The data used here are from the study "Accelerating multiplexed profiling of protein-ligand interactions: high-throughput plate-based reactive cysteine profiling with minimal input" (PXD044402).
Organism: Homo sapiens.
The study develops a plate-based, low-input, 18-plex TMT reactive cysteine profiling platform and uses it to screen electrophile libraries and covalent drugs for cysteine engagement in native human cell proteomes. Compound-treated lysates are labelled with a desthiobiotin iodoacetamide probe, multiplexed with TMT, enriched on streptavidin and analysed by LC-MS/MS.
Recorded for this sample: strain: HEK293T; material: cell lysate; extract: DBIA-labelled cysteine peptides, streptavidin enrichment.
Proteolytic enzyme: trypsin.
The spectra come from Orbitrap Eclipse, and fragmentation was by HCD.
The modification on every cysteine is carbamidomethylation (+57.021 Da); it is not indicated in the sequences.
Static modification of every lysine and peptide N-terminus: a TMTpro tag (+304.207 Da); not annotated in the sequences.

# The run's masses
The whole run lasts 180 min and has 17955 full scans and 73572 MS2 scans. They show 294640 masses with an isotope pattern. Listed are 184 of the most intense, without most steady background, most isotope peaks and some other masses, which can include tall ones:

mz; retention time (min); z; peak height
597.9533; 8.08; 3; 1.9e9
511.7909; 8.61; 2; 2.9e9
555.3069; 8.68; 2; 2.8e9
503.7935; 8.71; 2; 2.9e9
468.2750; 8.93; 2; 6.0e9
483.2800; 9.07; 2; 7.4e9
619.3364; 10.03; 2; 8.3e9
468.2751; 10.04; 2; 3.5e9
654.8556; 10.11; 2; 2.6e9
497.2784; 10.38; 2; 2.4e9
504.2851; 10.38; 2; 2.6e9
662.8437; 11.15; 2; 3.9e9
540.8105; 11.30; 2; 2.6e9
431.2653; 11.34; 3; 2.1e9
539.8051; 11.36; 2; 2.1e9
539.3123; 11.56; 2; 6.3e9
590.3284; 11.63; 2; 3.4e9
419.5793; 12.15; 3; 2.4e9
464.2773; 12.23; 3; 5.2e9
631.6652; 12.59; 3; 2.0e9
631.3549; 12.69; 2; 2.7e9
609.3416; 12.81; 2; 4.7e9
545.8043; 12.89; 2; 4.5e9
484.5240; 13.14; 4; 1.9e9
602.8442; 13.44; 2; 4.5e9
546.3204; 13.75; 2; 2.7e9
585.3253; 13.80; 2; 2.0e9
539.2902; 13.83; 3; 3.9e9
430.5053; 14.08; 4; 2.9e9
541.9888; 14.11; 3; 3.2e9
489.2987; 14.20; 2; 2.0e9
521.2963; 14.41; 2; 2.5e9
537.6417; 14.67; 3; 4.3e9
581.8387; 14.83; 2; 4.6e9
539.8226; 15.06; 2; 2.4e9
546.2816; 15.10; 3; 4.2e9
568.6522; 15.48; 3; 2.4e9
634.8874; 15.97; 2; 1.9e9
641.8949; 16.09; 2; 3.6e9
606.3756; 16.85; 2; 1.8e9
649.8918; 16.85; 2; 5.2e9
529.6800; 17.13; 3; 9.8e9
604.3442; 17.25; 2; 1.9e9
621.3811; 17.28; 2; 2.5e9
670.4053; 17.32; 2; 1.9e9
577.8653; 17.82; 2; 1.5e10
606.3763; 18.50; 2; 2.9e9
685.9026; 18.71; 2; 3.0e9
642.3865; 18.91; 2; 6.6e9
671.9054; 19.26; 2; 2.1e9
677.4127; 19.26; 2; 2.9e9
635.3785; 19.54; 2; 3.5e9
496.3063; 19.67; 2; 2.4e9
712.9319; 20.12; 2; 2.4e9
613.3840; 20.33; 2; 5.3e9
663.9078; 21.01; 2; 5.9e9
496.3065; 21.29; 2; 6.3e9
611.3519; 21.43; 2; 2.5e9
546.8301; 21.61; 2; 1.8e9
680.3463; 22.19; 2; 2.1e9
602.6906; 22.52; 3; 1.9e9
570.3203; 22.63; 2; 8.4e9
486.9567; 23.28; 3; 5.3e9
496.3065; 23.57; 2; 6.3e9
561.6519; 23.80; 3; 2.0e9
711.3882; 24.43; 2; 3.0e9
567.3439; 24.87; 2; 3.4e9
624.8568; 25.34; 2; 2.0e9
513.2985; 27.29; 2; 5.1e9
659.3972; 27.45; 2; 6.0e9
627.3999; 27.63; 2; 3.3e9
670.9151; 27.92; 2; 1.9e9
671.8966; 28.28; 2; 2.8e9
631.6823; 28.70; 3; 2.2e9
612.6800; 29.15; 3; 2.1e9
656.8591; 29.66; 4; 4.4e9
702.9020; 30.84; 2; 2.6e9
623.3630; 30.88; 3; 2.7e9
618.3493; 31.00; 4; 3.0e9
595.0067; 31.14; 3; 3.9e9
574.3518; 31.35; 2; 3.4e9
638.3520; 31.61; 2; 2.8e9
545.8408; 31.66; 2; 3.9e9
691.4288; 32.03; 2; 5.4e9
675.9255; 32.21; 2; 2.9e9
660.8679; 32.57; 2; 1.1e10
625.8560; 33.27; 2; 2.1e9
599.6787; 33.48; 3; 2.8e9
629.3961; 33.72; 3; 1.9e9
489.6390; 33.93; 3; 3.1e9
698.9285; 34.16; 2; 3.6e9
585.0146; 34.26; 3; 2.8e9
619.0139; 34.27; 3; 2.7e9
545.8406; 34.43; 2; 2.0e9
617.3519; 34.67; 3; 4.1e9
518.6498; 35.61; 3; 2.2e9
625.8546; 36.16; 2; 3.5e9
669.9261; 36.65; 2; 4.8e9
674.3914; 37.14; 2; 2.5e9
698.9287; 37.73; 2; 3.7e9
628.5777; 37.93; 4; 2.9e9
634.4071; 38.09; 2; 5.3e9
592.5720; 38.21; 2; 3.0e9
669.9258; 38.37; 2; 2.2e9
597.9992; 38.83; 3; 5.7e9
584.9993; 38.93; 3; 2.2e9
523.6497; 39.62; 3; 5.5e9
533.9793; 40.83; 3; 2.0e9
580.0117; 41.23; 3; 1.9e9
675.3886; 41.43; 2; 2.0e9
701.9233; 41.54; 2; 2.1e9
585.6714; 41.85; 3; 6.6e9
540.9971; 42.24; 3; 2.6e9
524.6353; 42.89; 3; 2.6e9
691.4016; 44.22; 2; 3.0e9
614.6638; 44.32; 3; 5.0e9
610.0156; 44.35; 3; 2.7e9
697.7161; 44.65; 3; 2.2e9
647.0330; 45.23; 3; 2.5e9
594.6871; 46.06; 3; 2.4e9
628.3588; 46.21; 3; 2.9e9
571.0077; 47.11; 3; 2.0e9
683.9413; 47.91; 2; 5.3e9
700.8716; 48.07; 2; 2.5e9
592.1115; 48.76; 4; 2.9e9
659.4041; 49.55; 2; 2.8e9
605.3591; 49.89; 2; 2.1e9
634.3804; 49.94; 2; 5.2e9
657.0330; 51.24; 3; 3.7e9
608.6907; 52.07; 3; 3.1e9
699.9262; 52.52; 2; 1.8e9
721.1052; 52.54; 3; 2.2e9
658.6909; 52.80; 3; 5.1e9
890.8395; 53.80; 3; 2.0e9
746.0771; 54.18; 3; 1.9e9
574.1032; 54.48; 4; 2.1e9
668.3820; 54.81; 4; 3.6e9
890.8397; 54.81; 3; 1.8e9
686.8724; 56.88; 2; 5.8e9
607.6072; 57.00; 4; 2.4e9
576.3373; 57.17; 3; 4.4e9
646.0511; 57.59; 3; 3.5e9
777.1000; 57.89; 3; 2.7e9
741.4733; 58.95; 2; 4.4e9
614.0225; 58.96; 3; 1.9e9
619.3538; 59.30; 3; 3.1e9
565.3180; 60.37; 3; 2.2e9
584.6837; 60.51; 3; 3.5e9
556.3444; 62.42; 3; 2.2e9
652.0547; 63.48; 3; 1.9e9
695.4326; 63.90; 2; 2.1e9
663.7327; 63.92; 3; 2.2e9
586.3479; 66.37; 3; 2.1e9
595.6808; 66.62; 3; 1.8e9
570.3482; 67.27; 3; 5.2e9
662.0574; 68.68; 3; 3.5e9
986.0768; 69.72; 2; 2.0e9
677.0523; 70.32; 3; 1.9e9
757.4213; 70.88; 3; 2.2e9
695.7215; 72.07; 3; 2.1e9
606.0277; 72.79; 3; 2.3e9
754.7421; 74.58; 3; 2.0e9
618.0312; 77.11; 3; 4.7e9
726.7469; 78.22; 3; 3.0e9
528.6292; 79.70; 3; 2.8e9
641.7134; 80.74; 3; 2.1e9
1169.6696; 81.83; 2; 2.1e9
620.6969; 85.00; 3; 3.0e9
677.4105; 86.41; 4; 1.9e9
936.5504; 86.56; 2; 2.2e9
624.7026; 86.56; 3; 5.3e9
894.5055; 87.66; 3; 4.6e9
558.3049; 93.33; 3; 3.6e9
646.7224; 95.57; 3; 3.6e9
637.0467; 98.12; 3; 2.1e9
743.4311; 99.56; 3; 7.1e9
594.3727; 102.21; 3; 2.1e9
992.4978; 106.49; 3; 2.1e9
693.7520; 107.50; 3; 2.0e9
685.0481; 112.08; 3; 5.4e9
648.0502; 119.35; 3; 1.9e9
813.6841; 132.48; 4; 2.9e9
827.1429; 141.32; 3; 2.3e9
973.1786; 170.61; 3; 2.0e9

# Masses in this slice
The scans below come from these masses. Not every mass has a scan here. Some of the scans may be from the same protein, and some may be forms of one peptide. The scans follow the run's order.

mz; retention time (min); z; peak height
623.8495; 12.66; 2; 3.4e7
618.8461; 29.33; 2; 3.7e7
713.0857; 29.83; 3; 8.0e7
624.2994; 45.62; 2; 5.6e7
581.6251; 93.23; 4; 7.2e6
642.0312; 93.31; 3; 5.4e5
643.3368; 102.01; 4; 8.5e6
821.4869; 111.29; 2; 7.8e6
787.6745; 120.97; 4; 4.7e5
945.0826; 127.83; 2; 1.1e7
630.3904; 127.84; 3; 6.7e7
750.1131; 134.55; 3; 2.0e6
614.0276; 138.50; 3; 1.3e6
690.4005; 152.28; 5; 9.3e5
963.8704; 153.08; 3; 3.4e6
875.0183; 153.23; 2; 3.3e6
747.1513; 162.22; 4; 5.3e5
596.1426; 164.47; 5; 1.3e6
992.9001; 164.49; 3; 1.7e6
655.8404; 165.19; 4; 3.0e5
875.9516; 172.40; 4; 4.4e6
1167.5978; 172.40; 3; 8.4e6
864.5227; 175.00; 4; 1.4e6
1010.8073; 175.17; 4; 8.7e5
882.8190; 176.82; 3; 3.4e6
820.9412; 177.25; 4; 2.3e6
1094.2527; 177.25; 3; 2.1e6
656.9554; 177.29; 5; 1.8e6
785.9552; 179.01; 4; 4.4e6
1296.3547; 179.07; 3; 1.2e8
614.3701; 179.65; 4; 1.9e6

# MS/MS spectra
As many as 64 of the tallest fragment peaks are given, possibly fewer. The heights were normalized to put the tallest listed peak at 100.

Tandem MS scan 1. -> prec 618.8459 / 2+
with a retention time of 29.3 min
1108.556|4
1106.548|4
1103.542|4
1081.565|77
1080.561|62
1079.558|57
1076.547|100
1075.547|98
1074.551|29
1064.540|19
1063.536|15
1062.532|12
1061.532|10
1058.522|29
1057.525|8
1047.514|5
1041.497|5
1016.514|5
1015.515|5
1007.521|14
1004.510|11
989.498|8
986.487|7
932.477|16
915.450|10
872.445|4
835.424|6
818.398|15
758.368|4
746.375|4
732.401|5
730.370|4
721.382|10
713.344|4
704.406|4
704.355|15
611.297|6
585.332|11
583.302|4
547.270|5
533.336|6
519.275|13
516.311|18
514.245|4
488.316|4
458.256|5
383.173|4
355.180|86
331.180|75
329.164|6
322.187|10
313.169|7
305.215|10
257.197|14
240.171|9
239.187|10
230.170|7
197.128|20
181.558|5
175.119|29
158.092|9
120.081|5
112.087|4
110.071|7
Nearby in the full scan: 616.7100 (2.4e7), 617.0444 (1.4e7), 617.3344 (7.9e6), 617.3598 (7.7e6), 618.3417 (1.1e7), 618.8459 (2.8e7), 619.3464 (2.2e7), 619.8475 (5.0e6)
What each peak is: no assignments
Putative peptide: no peptide assigned

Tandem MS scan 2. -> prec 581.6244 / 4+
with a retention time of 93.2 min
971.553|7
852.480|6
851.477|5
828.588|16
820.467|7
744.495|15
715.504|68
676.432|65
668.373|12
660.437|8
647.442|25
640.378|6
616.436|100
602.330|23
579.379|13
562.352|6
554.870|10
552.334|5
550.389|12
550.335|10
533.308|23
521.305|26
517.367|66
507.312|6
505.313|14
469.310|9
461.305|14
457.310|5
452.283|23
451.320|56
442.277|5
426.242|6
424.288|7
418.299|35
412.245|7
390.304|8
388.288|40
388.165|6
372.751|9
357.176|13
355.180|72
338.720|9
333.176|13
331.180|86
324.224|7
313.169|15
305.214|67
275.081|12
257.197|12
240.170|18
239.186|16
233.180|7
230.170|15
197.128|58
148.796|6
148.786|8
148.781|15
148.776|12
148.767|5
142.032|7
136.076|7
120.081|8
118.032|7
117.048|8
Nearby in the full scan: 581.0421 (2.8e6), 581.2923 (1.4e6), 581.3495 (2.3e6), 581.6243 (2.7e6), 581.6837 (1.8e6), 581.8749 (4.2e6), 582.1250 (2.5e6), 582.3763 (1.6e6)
What each peak is: 616.436: b3+, 715.504: b4+, 305.214: tag ion, 517.367: b2+, 676.432: y3+, 451.320: y1+, 418.299: b1+, 828.588: b5+, 579.379: y2+, 554.870: y4++, 338.720: y3++, 390.304: a1+, 660.437: int(NLK), 820.467: int(CNLK), 388.165: int(LCN), 562.352: y2-NH3+
Putative peptide: LVVVLCNLKPQK
Estimated confidence: confident
Source protein: Tyrosine--tRNA ligase, cytoplasmic (YARS1, P54577)

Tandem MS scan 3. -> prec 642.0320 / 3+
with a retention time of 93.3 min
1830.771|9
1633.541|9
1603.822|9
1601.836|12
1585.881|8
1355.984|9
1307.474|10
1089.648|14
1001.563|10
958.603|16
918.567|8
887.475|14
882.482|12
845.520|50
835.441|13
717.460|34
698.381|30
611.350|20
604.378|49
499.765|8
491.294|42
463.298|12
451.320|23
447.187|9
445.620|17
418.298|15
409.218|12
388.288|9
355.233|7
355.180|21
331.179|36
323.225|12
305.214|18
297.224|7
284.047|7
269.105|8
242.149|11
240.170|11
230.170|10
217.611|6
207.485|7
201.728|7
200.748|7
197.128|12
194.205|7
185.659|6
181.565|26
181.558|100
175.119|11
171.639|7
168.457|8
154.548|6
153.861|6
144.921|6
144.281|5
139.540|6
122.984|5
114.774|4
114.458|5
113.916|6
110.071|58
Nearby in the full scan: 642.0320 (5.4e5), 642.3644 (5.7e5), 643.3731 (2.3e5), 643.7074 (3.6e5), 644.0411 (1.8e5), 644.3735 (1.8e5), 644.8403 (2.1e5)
What each peak is: 110.071: immonium H, 845.520: b4+, 604.378: b2+, 491.294: b1+, 717.460: b3+, 698.381: y3+, 451.320: y1+, 611.350: y2+, 305.214: tag ion, 958.603: b5+, 1089.648: b6+, 835.441: y4+, 463.298: a1+, 409.218: y4-H2O++, 355.233: int(ILQ)
Putative peptide: WILQLMHSCK
Estimated confidence: confident
Source protein: Exocyst complex component 2 (EXOC2, Q96KP1)

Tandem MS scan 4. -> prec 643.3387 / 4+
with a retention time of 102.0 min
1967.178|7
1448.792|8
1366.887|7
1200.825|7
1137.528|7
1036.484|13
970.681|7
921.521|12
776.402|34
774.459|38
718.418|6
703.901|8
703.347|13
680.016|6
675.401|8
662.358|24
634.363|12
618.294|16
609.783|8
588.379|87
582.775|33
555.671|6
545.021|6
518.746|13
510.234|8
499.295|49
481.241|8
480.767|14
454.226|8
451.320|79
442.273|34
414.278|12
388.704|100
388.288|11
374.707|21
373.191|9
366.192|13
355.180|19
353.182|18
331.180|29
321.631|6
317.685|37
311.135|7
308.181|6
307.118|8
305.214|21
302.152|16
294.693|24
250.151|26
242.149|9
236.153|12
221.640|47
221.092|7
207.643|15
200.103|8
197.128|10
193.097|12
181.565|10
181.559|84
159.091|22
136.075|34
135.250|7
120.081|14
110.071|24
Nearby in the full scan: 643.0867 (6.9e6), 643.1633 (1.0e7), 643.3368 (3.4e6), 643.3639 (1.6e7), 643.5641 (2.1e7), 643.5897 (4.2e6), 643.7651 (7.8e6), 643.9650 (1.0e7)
What each peak is: 388.704: b4++, 588.379: y2+, 451.320: y1+, 499.295: b2+, 221.640: b1++, 774.459: y3+, 442.273: b1+, 776.402: b4+, 136.075: immonium Y, 582.775: b7++, 250.151: b2++, 294.693: y2++, 110.071: immonium H, 662.358: b3+, 159.091: immonium W, 305.214: tag ion, 618.294: b8++, 302.152: int(LGM), 120.081: immonium F, 1036.484: b6+, 518.746: b6++, 703.347: b10++, 193.097: int(GY-CO), 414.278: a1+, 921.521: y4+, 634.363: a3+, 242.149: int(ALG), 373.191: int(ALGM), 454.226: b5++, 510.234: b6-NH3++, 200.103: int(QA), 609.783: b8-NH3++, 703.901: y9++, 221.092: int(GY)
Putative peptide: HGYNMEQALGMLFWHK
Estimated confidence: confident
Source protein: REST corepressor 1 (RCOR1, Q9UKL0)

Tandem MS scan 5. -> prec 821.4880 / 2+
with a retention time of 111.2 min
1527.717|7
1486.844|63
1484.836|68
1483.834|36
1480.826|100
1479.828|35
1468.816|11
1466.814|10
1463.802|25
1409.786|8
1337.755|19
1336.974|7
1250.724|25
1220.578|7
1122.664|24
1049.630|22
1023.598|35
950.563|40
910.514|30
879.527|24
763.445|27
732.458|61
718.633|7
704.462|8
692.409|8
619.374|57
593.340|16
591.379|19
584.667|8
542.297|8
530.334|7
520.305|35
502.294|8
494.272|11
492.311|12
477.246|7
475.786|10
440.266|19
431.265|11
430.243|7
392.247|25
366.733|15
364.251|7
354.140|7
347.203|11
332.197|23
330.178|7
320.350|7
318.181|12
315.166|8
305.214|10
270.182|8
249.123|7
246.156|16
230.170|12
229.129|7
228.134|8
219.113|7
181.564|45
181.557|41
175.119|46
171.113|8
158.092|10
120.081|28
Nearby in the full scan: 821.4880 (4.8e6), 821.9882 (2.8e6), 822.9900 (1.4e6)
What each peak is: 732.458: b4+, 619.374: b3+, 175.119: y1+, 950.563: b6+, 520.305: b2+, 1023.598: y9+, 910.514: y8+, 120.081: immonium F, 763.445: y7+, 1250.724: y11+, 392.247: b1+, 879.527: b5+, 1122.664: y10+, 332.197: int(LFA), 1049.630: b7+, 591.379: a3+, 593.340: y5+, 246.156: y2+, 492.311: a2+, 318.181: int(FAV), 431.265: int(VLFA), 347.203: y3+, 494.272: y4+, 305.214: tag ion, 158.092: y1-NH3+, 171.113: int(AV), 502.294: b2-H2O+, 228.134: int(QV), 270.182: int(AVV), 704.462: a4+, 692.409: y6+, 477.246: y4-NH3+, 229.129: y2-NH3+, 330.178: y3-NH3+, 249.123: int(FT), 364.251: a1+, 219.113: int(FA)
Putative peptide: SQVLFAVVFTAR
Estimated confidence: confident
Source protein: ER lumen protein-retaining receptor 1 (KDELR1, P24390)

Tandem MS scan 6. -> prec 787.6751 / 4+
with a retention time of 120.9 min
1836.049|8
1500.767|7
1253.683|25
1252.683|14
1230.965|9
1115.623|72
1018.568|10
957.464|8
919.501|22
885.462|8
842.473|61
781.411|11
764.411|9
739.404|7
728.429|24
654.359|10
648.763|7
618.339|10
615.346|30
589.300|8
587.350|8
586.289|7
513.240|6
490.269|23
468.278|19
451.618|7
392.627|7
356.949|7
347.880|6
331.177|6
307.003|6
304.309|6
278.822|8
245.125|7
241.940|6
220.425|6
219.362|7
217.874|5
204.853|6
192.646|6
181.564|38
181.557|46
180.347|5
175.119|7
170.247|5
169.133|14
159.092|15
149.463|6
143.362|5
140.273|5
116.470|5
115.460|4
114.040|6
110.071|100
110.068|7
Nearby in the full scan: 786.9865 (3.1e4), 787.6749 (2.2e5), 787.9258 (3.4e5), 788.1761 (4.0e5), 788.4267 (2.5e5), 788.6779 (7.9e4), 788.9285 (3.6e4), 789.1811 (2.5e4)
What each peak is: 110.071: immonium H, 1115.623: y10+, 842.473: b4+, 615.346: b2+, 728.429: b3+, 490.269: b5++, 919.501: y8+, 468.278: b1+, 159.092: immonium W, 1252.683: y11+, 1018.568: y9+, 654.359: b8++, 587.350: a2+, 245.125: y2-NH3+, 175.119: y1+
Putative peptide: YFINHVTQTTSWIHPVMSVLNLSR
Estimated confidence: fairly confident
Source protein: Syntaxin-binding protein 4 (STXBP4, Q6ZWJ1)

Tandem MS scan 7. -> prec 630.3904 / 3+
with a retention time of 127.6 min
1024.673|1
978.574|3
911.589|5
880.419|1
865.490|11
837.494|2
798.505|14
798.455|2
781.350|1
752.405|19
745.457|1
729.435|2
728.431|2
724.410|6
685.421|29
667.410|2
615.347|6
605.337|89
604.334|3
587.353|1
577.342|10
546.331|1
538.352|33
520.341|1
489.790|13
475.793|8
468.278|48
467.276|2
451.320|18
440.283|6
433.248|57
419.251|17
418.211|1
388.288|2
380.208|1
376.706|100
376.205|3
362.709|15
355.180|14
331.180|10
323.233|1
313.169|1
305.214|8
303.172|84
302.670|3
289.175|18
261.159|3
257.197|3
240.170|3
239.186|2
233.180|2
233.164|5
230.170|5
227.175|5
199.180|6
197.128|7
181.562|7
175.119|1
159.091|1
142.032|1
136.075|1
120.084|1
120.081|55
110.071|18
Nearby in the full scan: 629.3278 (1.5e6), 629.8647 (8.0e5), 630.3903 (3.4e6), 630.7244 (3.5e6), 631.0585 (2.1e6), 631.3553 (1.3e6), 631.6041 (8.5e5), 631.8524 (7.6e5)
What each peak is: 376.706: b3++, 605.337: b2+, 303.172: b2++, 433.248: b4++, 120.081: immonium F, 468.278: b1+, 538.352: y2+, 685.421: y3+, 752.405: b3+, 110.071: immonium H, 451.320: y1+, 798.505: y4+, 489.790: b5++, 865.490: b4+, 577.342: a2+, 305.214: tag ion, 440.283: a1+, 199.180: int(LI-CO), 724.410: a3+, 227.175: int(LI), 911.589: y5+, 233.164: int(FL-CO), 261.159: int(FL), 978.574: b5+, 837.494: a4+, 667.410: y3-H2O+, 136.075: immonium Y, 546.331: b6++, 1024.673: y6+, 520.341: y2-H2O+
Putative peptide: YHFLILLFSK
Estimated confidence: confident
Source protein: FACT complex subunit SSRP1 (SSRP1, Q08945)

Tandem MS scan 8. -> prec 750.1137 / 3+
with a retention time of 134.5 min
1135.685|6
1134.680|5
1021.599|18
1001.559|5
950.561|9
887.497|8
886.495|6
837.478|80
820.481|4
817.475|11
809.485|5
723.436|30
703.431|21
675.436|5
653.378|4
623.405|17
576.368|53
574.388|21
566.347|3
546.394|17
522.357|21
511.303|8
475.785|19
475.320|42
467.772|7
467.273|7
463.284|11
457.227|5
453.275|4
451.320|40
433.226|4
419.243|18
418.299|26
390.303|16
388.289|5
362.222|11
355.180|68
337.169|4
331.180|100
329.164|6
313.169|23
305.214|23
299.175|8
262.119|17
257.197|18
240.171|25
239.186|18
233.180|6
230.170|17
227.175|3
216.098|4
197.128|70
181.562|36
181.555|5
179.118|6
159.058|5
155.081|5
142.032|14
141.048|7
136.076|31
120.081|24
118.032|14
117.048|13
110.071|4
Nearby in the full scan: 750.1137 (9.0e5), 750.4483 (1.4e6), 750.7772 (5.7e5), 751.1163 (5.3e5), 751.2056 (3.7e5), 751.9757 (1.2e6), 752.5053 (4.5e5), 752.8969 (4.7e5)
What each peak is: 837.478: b5+, 576.368: b3+, 451.320: y1+, 136.076: immonium Y, 723.436: b4+, 120.081: immonium F, 305.214: tag ion, 522.357: y2+, 1021.599: b7+, 623.405: y3+, 463.284: b2+, 950.561: b6+, 1135.685: b8+ 13C, 1134.680: b8+, 1001.559: y6+, 809.485: a5+, 820.481: y5-H2O+
Putative peptide: SALFNLALLYSQTAK
Estimated confidence: confident
Source protein: Protein O-mannosyl-transferase TMTC3 (TMTC3, Q6ZXV5)

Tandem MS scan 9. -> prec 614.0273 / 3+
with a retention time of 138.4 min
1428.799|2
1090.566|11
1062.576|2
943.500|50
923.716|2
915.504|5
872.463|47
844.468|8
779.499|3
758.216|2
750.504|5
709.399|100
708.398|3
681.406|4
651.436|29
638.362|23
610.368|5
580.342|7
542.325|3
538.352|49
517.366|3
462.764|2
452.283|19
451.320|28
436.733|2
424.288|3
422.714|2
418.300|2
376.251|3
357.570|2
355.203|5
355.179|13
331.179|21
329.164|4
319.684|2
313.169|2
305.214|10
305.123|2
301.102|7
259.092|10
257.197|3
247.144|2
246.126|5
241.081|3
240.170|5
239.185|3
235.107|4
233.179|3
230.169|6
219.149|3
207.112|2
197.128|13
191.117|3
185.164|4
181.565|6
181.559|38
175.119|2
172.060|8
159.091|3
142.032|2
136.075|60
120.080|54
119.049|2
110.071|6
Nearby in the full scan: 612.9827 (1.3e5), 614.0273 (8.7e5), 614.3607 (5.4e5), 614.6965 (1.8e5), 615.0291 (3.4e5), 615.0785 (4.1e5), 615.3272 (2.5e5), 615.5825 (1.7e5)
What each peak is: 709.399: b3+, 136.075: immonium Y, 120.080: immonium F, 943.500: b5+, 538.352: y2+, 872.463: b4+, 651.436: y3+, 451.320: y1+, 638.362: b2+, 452.283: b1+, 1090.566: b6+, 305.214: tag ion, 844.468: a4+, 750.504: y4+, 610.368: a2+, 915.504: a5+, 681.406: a3+, 235.107: int(AY), 159.091: immonium W, 219.149: int(FV-CO), 424.288: a1+, 1062.576: a6+, 247.144: int(FV), 207.112: int(AY-CO)
Putative peptide: FWAYAFVLSK
Estimated confidence: confident
Source protein: Very long chain fatty acid elongase 6 (ELOVL6, Q9H5J4)

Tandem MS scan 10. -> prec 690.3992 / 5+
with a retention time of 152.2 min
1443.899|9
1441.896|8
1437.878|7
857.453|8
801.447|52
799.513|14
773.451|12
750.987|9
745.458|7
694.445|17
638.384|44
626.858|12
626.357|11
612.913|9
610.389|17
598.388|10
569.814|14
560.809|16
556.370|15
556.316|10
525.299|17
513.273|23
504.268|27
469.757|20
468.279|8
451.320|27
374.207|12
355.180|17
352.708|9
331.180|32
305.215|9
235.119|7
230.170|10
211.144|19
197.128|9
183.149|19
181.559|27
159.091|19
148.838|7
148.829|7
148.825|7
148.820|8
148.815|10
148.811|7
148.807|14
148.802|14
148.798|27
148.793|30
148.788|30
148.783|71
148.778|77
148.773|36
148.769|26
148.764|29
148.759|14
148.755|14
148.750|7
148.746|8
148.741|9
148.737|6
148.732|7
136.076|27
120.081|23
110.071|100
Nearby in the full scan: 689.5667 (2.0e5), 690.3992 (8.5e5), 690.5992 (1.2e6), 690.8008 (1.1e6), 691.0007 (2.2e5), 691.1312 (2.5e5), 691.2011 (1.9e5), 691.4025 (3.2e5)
What each peak is: 110.071: immonium H, 801.447: b4+, 638.384: b3+, 504.268: b6-H2O++, 451.320: y1+, 136.076: immonium Y, 513.273: b6++, 120.081: immonium F, 469.757: b5++, 159.091: immonium W, 211.144: int(PL), 183.149: int(PL-CO), 694.445: y6++, 525.299: b2+, 610.389: a3+, 560.809: b7-H2O++, 556.370: y4++, 569.814: b7++, 799.513: y8++, 626.858: b8++ 13C, 374.207: int(PLY), 773.451: a4+, 626.357: b8++, 305.215: tag ion, 612.913: y5++, 750.987: y7++, 857.453: b11++, 468.279: b1+, 235.119: int(HP)
Putative peptide: YGLYHSLLEWFHPLYLLDKK
Estimated confidence: confident
Source protein: Tissue alpha-L-fucosidase (FUCA1, P04066)

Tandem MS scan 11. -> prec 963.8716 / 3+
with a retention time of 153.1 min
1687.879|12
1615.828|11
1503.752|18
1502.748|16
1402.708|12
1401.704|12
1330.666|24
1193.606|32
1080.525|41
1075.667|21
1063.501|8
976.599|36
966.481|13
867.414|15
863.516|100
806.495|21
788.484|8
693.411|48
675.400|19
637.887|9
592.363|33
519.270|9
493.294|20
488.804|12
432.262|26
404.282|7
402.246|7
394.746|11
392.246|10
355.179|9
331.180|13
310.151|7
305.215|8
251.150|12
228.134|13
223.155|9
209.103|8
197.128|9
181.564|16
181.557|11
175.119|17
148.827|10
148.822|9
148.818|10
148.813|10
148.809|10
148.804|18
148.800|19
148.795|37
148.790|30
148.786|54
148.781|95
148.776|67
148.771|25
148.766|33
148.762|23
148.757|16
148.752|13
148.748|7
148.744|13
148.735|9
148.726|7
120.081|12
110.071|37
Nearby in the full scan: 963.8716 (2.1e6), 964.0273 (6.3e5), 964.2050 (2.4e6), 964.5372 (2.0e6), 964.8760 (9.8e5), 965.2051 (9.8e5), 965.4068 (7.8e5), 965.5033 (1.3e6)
What each peak is: 863.516: b6+, 693.411: b4+, 1080.525: y9+, 110.071: immonium H, 976.599: b7+, 592.363: b3+, 1193.606: y10+, 1330.666: y11+, 1075.667: b8+, 806.495: b5+, 493.294: b2+, 675.400: b4-H2O+, 1503.752: y13+ 13C, 175.119: y1+, 1502.748: y13+, 867.414: y7+, 966.481: y8+, 228.134: int(VQ), 251.150: int(HL), 120.081: immonium F, 1401.704: y12+, 1402.708: y12+ 13C, 1615.828: y14+, 392.246: b1+, 223.155: int(HL-CO), 519.270: y4+, 788.484: b5-H2O+, 209.103: int(AH), 305.215: tag ion, 1063.501: y9-NH3+, 310.151: int(TAH)
Putative peptide: STVTIGLVQALTAHLNVNSFACLR
Estimated confidence: confident
Source protein: Monofunctional C1-tetrahydrofolate synthase, mitochondrial (MTHFD1L, Q6UB35)

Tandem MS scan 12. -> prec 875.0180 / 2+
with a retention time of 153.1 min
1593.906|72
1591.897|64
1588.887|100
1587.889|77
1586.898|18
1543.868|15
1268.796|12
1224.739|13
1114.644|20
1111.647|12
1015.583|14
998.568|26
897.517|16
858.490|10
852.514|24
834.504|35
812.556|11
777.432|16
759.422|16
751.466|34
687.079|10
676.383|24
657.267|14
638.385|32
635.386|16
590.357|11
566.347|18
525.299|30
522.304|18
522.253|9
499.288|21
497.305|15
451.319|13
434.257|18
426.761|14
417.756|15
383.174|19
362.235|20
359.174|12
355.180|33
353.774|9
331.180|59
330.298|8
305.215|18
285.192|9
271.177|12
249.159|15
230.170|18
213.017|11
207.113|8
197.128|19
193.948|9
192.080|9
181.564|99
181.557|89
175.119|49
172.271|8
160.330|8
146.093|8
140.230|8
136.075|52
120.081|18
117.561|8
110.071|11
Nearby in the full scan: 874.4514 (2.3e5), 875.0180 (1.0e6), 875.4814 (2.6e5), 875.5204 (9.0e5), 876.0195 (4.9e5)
What each peak is: 136.075: immonium Y, 175.119: y1+, 834.504: b5-H2O+, 751.466: b4+, 638.385: b3+, 525.299: b2+, 998.568: y8+, 852.514: b5+, 1114.644: b7+, 362.235: b1+, 522.304: y4+, 305.215: tag ion, 897.517: y7+, 635.386: y5+, 497.305: a2+, 1015.583: b6+, 1224.739: y10+, 271.177: y2-NH3+, 1111.647: y9+
Putative peptide: GYLLTYVIAYIR
Estimated confidence: confident
Source protein: Alkyldihydroxyacetonephosphate synthase, peroxisomal (AGPS, O00116)

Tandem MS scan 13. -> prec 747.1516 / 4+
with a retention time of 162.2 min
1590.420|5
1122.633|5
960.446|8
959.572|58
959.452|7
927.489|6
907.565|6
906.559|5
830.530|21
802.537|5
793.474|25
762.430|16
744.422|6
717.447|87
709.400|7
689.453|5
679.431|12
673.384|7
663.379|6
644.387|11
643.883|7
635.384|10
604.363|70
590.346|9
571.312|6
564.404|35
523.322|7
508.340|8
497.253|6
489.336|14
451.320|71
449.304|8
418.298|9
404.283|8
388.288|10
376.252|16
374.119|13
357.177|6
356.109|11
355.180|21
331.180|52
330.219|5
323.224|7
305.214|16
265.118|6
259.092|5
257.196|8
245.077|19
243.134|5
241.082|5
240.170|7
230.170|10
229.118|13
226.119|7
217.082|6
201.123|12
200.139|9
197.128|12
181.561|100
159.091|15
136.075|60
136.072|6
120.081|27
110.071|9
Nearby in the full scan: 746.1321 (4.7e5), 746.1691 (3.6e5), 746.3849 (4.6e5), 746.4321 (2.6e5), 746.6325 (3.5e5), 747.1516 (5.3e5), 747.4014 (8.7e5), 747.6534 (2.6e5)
What each peak is: 717.447: b4+, 451.320: y1+, 604.363: b3+, 136.075: immonium Y, 959.572: b6+, 564.404: y2+, 793.474: y4+, 830.530: b5+, 245.077: int(DE), 305.214: tag ion, 376.252: b1+, 489.336: b2+, 374.119: int(DEE), 229.118: int(LD), 201.123: int(LD-CO), 679.431: y3+, 356.109: int(DEE-H2O), 907.565: y5+ 13C, 217.082: int(DE-CO), 1122.633: b7+, 906.559: y5+, 689.453: a4+, 243.134: int(LE), 259.092: int(EE), 802.537: a5+, 241.082: int(EE-H2O)
Putative peptide: ALDLLEYIDEEEDININDLK
Estimated confidence: confident
Source protein: Nuclear pore complex protein Nup133 (NUP133, Q8WUM0)

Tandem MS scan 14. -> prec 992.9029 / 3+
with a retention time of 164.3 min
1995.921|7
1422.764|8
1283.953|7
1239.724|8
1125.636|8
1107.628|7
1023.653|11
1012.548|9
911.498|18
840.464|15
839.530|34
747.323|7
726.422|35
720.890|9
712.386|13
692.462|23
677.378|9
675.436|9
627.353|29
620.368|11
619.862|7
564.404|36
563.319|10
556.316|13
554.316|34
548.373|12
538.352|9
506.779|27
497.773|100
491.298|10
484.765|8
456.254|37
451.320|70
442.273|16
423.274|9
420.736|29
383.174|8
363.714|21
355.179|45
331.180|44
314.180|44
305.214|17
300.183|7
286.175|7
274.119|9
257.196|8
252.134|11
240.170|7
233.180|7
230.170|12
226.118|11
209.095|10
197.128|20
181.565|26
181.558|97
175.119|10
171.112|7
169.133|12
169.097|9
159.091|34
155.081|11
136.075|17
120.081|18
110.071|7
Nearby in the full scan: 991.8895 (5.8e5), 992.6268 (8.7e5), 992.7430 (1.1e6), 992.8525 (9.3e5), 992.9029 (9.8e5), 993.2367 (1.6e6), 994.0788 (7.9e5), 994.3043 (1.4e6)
What each peak is: 497.773: b7-H2O++, 451.320: y1+, 314.180: b3++, 456.254: b6++, 564.404: y2+, 726.422: b4+, 839.530: y4+, 159.091: immonium W, 554.316: b8-H2O++, 627.353: b3+, 420.736: b5++, 506.779: b7++, 692.462: y3+, 363.714: b4++, 911.498: b6+, 120.081: immonium F, 305.214: tag ion, 442.273: b1+, 840.464: b5+, 556.316: b2+, 1023.653: y6+, 620.368: b9++ 13C, 563.319: b8++, 677.378: b10++, 720.890: b11++, 675.436: y3-NH3+, 274.119: int(SW), 1012.548: b7+, 1422.764: b11-H2O+, 1125.636: b8+, 110.071: immonium H, 619.862: b9++, 286.175: int(ATL), 1107.628: b8-H2O+, 171.112: int(AV)
Putative peptide: HNAVNATLIDSWVDIAIFQLK
Estimated confidence: confident
Source protein: Aminoacyl tRNA synthase complex-interacting multifunctional protein 2 (AIMP2, Q13155)

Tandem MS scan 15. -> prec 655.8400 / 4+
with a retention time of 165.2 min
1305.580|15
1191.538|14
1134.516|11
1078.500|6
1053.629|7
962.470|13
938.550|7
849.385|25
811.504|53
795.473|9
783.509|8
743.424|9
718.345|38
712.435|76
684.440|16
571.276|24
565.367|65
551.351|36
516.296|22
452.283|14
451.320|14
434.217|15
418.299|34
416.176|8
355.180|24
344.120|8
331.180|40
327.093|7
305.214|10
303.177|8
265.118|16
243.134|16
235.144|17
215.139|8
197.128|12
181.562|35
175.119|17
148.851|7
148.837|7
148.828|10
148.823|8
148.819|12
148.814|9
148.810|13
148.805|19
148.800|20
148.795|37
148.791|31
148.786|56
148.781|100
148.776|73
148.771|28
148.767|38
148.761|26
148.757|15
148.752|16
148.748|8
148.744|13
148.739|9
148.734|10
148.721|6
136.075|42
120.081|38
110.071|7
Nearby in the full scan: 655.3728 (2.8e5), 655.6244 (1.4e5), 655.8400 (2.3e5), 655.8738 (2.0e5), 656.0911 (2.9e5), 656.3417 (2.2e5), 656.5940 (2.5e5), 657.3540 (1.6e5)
What each peak is: 712.435: b3+, 565.367: b2+, 811.504: b4+, 136.075: immonium Y, 718.345: y5+, 120.081: immonium F, 418.299: b1+, 849.385: y6+, 571.276: y4+, 175.119: y1+, 684.440: a3+, 1305.580: y11+, 434.217: y3+, 1191.538: y10+, 962.470: y7+, 1134.516: y9+, 305.214: tag ion, 303.177: y2+, 416.176: int(MFH), 783.509: a4+, 344.120: int(NGGD), 110.071: immonium H, 1053.629: b6+
Putative peptide: LFFVIEYVNGGDLMFHMQR
Estimated confidence: confident
Source protein: Protein kinase C iota type (PRKCI, P41743)

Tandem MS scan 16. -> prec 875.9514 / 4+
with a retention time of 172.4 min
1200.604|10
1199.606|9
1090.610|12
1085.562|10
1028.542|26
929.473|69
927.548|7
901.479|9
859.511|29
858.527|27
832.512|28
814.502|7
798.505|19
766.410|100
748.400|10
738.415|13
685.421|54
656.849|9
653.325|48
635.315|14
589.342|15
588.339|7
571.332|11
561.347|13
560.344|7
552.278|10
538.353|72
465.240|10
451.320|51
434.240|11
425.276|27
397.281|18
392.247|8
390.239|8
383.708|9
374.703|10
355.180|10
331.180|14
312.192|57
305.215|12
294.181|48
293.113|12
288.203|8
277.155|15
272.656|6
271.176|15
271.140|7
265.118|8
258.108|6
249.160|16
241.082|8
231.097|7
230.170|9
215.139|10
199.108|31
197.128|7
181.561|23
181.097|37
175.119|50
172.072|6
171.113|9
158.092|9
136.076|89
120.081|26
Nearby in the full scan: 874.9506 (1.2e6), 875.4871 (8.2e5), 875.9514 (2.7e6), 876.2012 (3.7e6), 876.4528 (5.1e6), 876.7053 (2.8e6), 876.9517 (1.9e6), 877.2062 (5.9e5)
What each peak is: 766.410: b4+, 136.076: immonium Y, 538.353: y2+, 929.473: b5+, 685.421: y3+, 451.320: y1+, 653.325: b3+, 120.081: immonium F, 1028.542: b6+, 798.505: y4+, 249.160: int(LY-CO), 277.155: int(LY), 635.315: b3-H2O+, 738.415: a4+, 305.215: tag ion, 293.113: int(YE), 1090.610: y6+, 1085.562: b7+, 1200.604: b8+ 13C, 215.139: int(TL), 748.400: b4-H2O+, 552.278: b2+, 1199.606: b8+, 901.479: a5+, 265.118: int(YT), 392.247: b1+, 927.548: y5+, 197.128: int(TL-H2O), 271.140: int(VGN), 231.097: int(TE), 172.072: int(GN), 258.108: int(EQ)
Putative peptide: SCTLYVGNLSFYTTEEQIYELFSK
Estimated confidence: confident
Source protein: Nuclear cap-binding protein subunit 2 (NCBP2, P52298)

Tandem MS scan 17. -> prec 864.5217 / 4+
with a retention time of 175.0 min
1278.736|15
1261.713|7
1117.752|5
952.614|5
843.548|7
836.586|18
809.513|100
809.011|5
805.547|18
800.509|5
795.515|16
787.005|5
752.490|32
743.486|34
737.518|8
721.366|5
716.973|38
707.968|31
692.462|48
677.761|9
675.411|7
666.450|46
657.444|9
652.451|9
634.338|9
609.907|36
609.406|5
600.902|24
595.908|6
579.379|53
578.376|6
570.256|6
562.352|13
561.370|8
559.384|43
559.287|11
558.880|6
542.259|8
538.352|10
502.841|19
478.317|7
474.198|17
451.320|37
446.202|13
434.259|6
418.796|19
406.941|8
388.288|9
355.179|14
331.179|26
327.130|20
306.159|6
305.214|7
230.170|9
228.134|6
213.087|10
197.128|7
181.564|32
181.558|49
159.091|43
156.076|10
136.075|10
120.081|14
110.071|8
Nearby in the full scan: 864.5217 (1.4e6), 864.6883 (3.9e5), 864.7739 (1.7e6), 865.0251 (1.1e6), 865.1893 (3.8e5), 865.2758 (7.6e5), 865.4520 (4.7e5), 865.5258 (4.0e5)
What each peak is: 809.513: b10++, 579.379: y2+, 692.462: y3+, 666.450: b7++, 159.091: immonium W, 559.384: b5++, 716.973: b8++, 451.320: y1+, 609.907: b6++, 743.486: b9-H2O++, 752.490: b9++, 707.968: b8-H2O++, 600.902: b6-H2O++, 327.130: int(PDN), 502.841: b4++, 418.796: b2++, 836.586: b2+, 805.547: y4+, 474.198: int(FPDN), 1278.736: y8+, 120.081: immonium F, 562.352: y2-NH3+, 213.087: int(PD), 657.444: b7-H2O++, 737.518: b1+, 561.370: y2-H2O+, 197.128: int(VP), 1261.713: y19++, 305.214: tag ion, 228.134: int(NI), 952.614: y5+, 1117.752: b5+, 800.509: b10-H2O++
Putative peptide: KVPAITLTANIIWFPDNFLIQK
Estimated confidence: confident
Source protein: WASH complex subunit 4 (WASHC4, Q2M389)

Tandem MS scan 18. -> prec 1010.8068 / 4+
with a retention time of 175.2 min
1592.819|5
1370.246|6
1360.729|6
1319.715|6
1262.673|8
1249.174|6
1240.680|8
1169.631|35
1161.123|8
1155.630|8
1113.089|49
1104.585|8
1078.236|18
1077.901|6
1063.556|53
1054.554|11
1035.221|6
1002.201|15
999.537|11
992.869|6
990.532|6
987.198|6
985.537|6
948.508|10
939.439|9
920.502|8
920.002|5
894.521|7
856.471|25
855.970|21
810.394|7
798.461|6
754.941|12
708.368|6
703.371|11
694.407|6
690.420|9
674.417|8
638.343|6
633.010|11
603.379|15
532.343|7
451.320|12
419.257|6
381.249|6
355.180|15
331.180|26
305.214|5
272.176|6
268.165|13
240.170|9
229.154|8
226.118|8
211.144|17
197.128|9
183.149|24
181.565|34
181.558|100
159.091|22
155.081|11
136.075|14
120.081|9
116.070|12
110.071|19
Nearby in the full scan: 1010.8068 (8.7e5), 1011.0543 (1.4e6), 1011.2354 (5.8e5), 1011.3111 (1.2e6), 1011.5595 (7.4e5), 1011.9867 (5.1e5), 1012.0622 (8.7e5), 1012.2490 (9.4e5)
What each peak is: 1063.556: b17++, 1113.089: b18++, 1169.631: b19++, 856.471: b13++ 13C, 159.091: immonium W, 855.970: b13++, 110.071: immonium H, 1078.236: b26+++ 13C, 211.144: y2-H2O+, 603.379: b3+, 268.165: int(LGP), 754.941: b11++, 116.070: y1+, 1054.554: b17-H2O++, 155.081: int(GP), 948.508: b15++, 690.420: b10++, 674.417: b4+, 1161.123: b19-NH3++, 1262.673: b20++, 229.154: y2+, 1104.585: b18-NH3++, 920.502: b14++ 13C, 532.343: b2+, 1360.729: b22-H2O++, 1077.901: b26+++, 381.249: int(LGPL), 798.461: b12++, 419.257: b1+, 305.214: tag ion, 920.002: b14++
Putative peptide: NLAAPIRPIEESDQGTEVIWLTQHVELSLGPLLP
Estimated confidence: confident
Source protein: Dynactin subunit 4 (DCTN4, Q9UJW0)

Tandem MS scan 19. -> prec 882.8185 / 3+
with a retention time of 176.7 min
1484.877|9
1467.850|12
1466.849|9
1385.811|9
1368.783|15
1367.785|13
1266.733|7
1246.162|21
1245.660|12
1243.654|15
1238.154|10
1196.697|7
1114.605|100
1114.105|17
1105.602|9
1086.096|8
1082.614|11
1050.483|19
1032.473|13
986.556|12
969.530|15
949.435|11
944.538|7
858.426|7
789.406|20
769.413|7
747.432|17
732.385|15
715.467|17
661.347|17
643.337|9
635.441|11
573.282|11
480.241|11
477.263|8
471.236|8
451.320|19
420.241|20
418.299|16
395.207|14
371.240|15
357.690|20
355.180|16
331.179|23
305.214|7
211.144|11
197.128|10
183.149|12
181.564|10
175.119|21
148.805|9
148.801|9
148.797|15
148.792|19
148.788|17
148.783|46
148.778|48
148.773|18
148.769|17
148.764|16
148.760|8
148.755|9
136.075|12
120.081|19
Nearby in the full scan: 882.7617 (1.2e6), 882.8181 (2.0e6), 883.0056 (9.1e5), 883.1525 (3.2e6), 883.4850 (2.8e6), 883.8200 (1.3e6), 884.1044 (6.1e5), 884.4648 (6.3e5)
What each peak is: 175.119: y1+, 420.241: b1+, 789.406: b6+, 1050.483: b8+, 1114.105: y22++, 661.347: b4+, 969.530: y9-NH3+, 1368.783: y13-NH3+ 13C, 732.385: b5+, 371.240: y3+, 1367.785: y13-NH3+, 1032.473: b8-H2O+, 1467.850: y14-NH3+ 13C, 986.556: y9+, 949.435: b7+, 1082.614: y10-NH3+, 1105.602: y22-NH3++, 643.337: b4-H2O+, 1466.849: y14-NH3+, 477.263: b2+, 305.214: tag ion, 1266.733: y12-NH3+, 769.413: y7-NH3+
Putative peptide: DGPSAGCTIVTALLSLAMGRPVR
Estimated confidence: fairly confident
Source protein: Lon protease homolog, mitochondrial (LONP1, P36776)

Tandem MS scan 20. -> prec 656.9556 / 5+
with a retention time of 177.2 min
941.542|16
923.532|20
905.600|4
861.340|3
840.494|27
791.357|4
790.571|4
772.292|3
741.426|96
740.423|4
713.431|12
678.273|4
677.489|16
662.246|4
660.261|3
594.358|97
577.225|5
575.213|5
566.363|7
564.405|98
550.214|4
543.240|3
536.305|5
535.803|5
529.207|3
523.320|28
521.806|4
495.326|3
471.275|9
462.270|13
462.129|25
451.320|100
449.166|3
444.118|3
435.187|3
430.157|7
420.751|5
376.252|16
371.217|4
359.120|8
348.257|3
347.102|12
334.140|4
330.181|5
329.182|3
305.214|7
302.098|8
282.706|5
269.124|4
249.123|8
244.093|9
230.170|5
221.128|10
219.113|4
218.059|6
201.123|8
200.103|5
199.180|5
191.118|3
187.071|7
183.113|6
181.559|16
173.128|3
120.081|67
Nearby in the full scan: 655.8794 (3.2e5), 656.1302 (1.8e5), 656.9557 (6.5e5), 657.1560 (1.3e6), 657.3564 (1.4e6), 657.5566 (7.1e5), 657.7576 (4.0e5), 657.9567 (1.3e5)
What each peak is: 451.320: y1+, 564.405: y2+, 594.358: b3+, 741.426: b4+, 120.081: immonium F, 523.320: b2+, 840.494: b5+, 462.129: int(CGED), 923.532: b6-H2O+, 376.252: b1+, 677.489: y3+, 941.542: b6+, 713.431: a4+, 347.102: int(CGE), 221.128: int(TF-CO), 244.093: int(DQ), 249.123: int(TF), 302.098: int(ADD), 201.123: int(VT), 359.120: int(DDQ), 187.071: int(AD), 305.214: tag ion, 566.363: a3+, 430.157: int(ADDQ), 218.059: int(CG), 183.113: int(VT-H2O), 200.103: int(AQ), 282.706: y2++, 790.571: y4+, 905.600: y5+, 219.113: int(FA), 334.140: int(FAD), 435.187: int(TFAD), 495.326: a2+, 449.166: int(FADD), 191.118: int(FA-CO), 329.182: int(QSL), 348.257: a1+, 173.128: int(VT-CO)
Putative peptide: AFAFVTFADDQIAQSLCGEDLIIK
Estimated confidence: fairly confident
Source protein: TAR DNA-binding protein 43 (TARDBP, Q13148)

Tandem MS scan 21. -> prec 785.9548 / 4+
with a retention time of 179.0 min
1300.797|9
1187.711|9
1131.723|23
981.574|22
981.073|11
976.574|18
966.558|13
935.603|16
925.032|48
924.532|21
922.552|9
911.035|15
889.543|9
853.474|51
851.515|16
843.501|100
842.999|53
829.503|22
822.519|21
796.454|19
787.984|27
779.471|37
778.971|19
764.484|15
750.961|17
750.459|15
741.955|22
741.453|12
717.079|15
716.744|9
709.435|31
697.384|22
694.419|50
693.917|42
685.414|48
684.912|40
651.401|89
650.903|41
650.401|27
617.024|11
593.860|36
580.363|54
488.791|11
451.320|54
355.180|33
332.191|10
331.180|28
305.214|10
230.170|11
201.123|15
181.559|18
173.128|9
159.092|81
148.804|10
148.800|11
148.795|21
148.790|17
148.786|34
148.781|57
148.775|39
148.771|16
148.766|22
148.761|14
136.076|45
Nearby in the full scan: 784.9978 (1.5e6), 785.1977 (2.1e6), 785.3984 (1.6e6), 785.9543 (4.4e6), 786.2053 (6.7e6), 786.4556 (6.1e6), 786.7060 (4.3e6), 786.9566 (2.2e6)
What each peak is: 843.501: b13++ 13C, 651.401: y3+, 159.092: immonium W, 580.363: y2+, 451.320: y1+, 842.999: b13++, 694.419: b10++ 13C, 925.032: b14++ 13C, 685.414: b10-H2O++ 13C, 136.076: immonium Y, 693.917: b10++, 650.903: b9++ 13C, 684.912: b10-H2O++, 779.471: b12++ 13C, 593.860: b8++, 650.401: b9++, 741.955: b11-H2O++ 13C, 981.574: b15++ 13C, 924.532: b14++, 778.971: b12++, 976.574: b6+, 750.961: b11++ 13C, 851.515: y5+, 764.484: y4+, 750.459: b11++, 201.123: int(LS), 741.453: b11-H2O++, 488.791: b6++, 981.073: b15++, 305.214: tag ion, 332.191: b3++, 173.128: int(LS-CO), 889.543: b5+, 922.552: y6+
Putative peptide: RSDLLSPLLSLGQYLWAASLAEK selected as M+1
Estimated confidence: fairly confident
Source protein: Nuclear pore complex protein Nup133 (NUP133, Q8WUM0)

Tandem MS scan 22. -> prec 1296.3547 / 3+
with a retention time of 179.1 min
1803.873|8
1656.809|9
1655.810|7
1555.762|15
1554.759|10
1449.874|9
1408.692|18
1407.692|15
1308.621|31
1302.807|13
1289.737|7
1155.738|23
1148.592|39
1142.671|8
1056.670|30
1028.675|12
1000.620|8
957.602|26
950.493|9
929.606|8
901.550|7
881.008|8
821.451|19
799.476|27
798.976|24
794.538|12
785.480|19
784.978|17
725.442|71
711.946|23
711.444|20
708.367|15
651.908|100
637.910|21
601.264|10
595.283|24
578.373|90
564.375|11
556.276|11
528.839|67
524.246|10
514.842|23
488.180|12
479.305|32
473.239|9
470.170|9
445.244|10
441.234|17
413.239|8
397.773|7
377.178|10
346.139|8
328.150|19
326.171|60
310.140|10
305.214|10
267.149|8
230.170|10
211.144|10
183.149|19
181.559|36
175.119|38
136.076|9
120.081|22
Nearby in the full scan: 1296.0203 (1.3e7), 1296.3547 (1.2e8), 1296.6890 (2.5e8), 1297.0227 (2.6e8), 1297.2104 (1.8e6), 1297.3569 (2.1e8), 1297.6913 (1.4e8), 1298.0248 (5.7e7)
What each peak is: 651.908: b6++, 578.373: b5++, 725.442: b7++, 528.839: b4++, 326.171: int(PLD), 1148.592: y10+, 175.119: y1+, 479.305: b3++, 1308.621: y11+, 1056.670: b4+, 799.476: b8++ 13C, 957.602: b3+, 798.976: b8++, 595.283: y5+, 1155.738: b5+, 120.081: immonium F, 821.451: y7+, 328.150: int(PTE), 183.149: int(PL-CO), 1408.692: y12+ 13C, 441.234: int(PTEI), 1555.762: y13+ 13C, 1407.692: y12+, 708.367: y6+, 1302.807: b6+, 794.538: b2+, 1028.675: a4+, 488.180: int(CPTE), 211.144: int(PL), 1554.759: y13+, 377.178: y3+, 524.246: y4+, 310.140: int(PTE-H2O), 305.214: tag ion, 473.239: int(PLDF), 136.076: immonium Y, 1449.874: b7+, 1656.809: y14+ 13C, 950.493: y8+, 929.606: a3+, 1655.810: y14+, 397.773: b2++
Putative peptide: GKYVVFFFYPLDFTFVCPTEIIAFSDR
Estimated confidence: confident
Source protein: Peroxiredoxin-1 (PRDX1, Q06830)

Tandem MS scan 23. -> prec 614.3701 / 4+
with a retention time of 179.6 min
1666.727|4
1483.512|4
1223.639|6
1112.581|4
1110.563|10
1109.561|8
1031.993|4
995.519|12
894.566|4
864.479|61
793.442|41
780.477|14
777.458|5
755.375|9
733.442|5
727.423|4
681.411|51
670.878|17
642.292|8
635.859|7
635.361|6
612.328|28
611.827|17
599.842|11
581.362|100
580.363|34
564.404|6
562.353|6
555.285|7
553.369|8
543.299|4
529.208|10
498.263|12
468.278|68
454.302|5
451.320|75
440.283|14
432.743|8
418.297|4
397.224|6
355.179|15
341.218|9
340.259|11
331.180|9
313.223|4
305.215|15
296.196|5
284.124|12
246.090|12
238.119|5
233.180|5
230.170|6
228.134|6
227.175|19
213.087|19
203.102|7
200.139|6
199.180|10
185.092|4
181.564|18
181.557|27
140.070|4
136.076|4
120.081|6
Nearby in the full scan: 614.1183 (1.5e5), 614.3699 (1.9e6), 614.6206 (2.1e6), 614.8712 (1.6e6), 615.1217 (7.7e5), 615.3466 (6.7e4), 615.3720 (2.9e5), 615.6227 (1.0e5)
What each peak is: 581.362: b2+, 451.320: y1+, 468.278: b1+, 864.479: b5+, 681.411: y3+, 793.442: b4+, 580.363: y2+, 227.175: int(LI), 213.087: int(PD), 305.215: tag ion, 440.283: a1+, 780.477: y4+, 284.124: int(PDA), 995.519: b6+, 246.090: int(MN), 340.259: int(LIL), 529.208: int(PDAMN), 199.180: int(LI-CO), 1110.563: b7+ 13C, 341.218: int(NLI), 1109.561: b7+, 553.369: a2+, 642.292: int(PDAMNL), 200.139: int(NL-CO), 562.353: y2-H2O+, 228.134: int(NL), 454.302: int(NLIL), 185.092: int(PD-CO), 136.076: immonium Y
Putative peptide: YIPDAMNLILLLVTEK
Estimated confidence: confident
Source protein: Leucine-rich PPR motif-containing protein, mitochondrial (LRPPRC, P42704)

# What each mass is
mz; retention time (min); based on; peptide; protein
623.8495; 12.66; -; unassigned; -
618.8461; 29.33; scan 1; unassigned; -
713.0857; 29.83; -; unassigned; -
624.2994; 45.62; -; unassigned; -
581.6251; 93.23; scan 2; LVVVLCNLKPQK; YARS1
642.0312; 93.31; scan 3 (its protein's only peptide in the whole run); WILQLMHSCK; EXOC2 (rests on one peptide)
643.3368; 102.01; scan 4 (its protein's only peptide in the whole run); HGYNMEQALGMLFWHK; RCOR1 (rests on one peptide)
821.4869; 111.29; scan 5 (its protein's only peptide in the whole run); SQVLFAVVFTAR; KDELR1 (rests on one peptide)
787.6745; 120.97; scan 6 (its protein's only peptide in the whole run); YFINHVTQTTSWIHPVMSVLNLSR; STXBP4 (rests on one peptide)
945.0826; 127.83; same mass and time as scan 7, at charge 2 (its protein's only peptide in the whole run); YHFLILLFSK; SSRP1 (rests on one peptide)
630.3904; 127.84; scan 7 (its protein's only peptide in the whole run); YHFLILLFSK; SSRP1 (rests on one peptide)
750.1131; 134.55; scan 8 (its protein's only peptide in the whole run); SALFNLALLYSQTAK; TMTC3 (rests on one peptide)
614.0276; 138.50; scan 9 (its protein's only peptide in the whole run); FWAYAFVLSK; ELOVL6 (rests on one peptide)
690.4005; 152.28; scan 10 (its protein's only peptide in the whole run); YGLYHSLLEWFHPLYLLDKK; FUCA1 (rests on one peptide)
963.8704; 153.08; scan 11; STVTIGLVQALTAHLNVNSFACLR; MTHFD1L
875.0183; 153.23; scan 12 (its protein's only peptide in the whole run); GYLLTYVIAYIR; AGPS (rests on one peptide)
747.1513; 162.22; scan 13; ALDLLEYIDEEEDININDLK; NUP133
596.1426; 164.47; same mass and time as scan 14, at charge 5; HNAVNATLIDSWVDIAIFQLK; AIMP2
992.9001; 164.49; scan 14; HNAVNATLIDSWVDIAIFQLK; AIMP2
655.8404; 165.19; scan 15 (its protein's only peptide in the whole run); LFFVIEYVNGGDLMFHMQR; PRKCI (rests on one peptide)
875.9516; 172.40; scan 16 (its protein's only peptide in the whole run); SCTLYVGNLSFYTTEEQIYELFSK; NCBP2 (rests on one peptide)
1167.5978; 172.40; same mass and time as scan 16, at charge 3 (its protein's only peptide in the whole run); SCTLYVGNLSFYTTEEQIYELFSK; NCBP2 (rests on one peptide)
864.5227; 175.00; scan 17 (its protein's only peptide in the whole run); KVPAITLTANIIWFPDNFLIQK; WASHC4 (rests on one peptide)
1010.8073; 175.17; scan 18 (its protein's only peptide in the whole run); NLAAPIRPIEESDQGTEVIWLTQHVELSLGPLLP; DCTN4 (rests on one peptide)
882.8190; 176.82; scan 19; DGPSAGCTIVTALLSLAMGRPVR; LONP1
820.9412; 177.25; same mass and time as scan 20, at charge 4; AFAFVTFADDQIAQSLCGEDLIIK; TARDBP
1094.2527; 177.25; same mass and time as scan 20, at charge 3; AFAFVTFADDQIAQSLCGEDLIIK; TARDBP
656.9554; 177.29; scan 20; AFAFVTFADDQIAQSLCGEDLIIK; TARDBP
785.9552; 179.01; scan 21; RSDLLSPLLSLGQYLWAASLAEK selected as M+1; NUP133
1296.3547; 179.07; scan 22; GKYVVFFFYPLDFTFVCPTEIIAFSDR; PRDX1
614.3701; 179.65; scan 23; YIPDAMNLILLLVTEK; LRPPRC

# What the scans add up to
- Scans 13 and 21: 2 peptides of Nuclear pore complex protein Nup133 (NUP133, Q8WUM0). These scans cover residues 843-865 and 1051-1070 of its 1156 residues.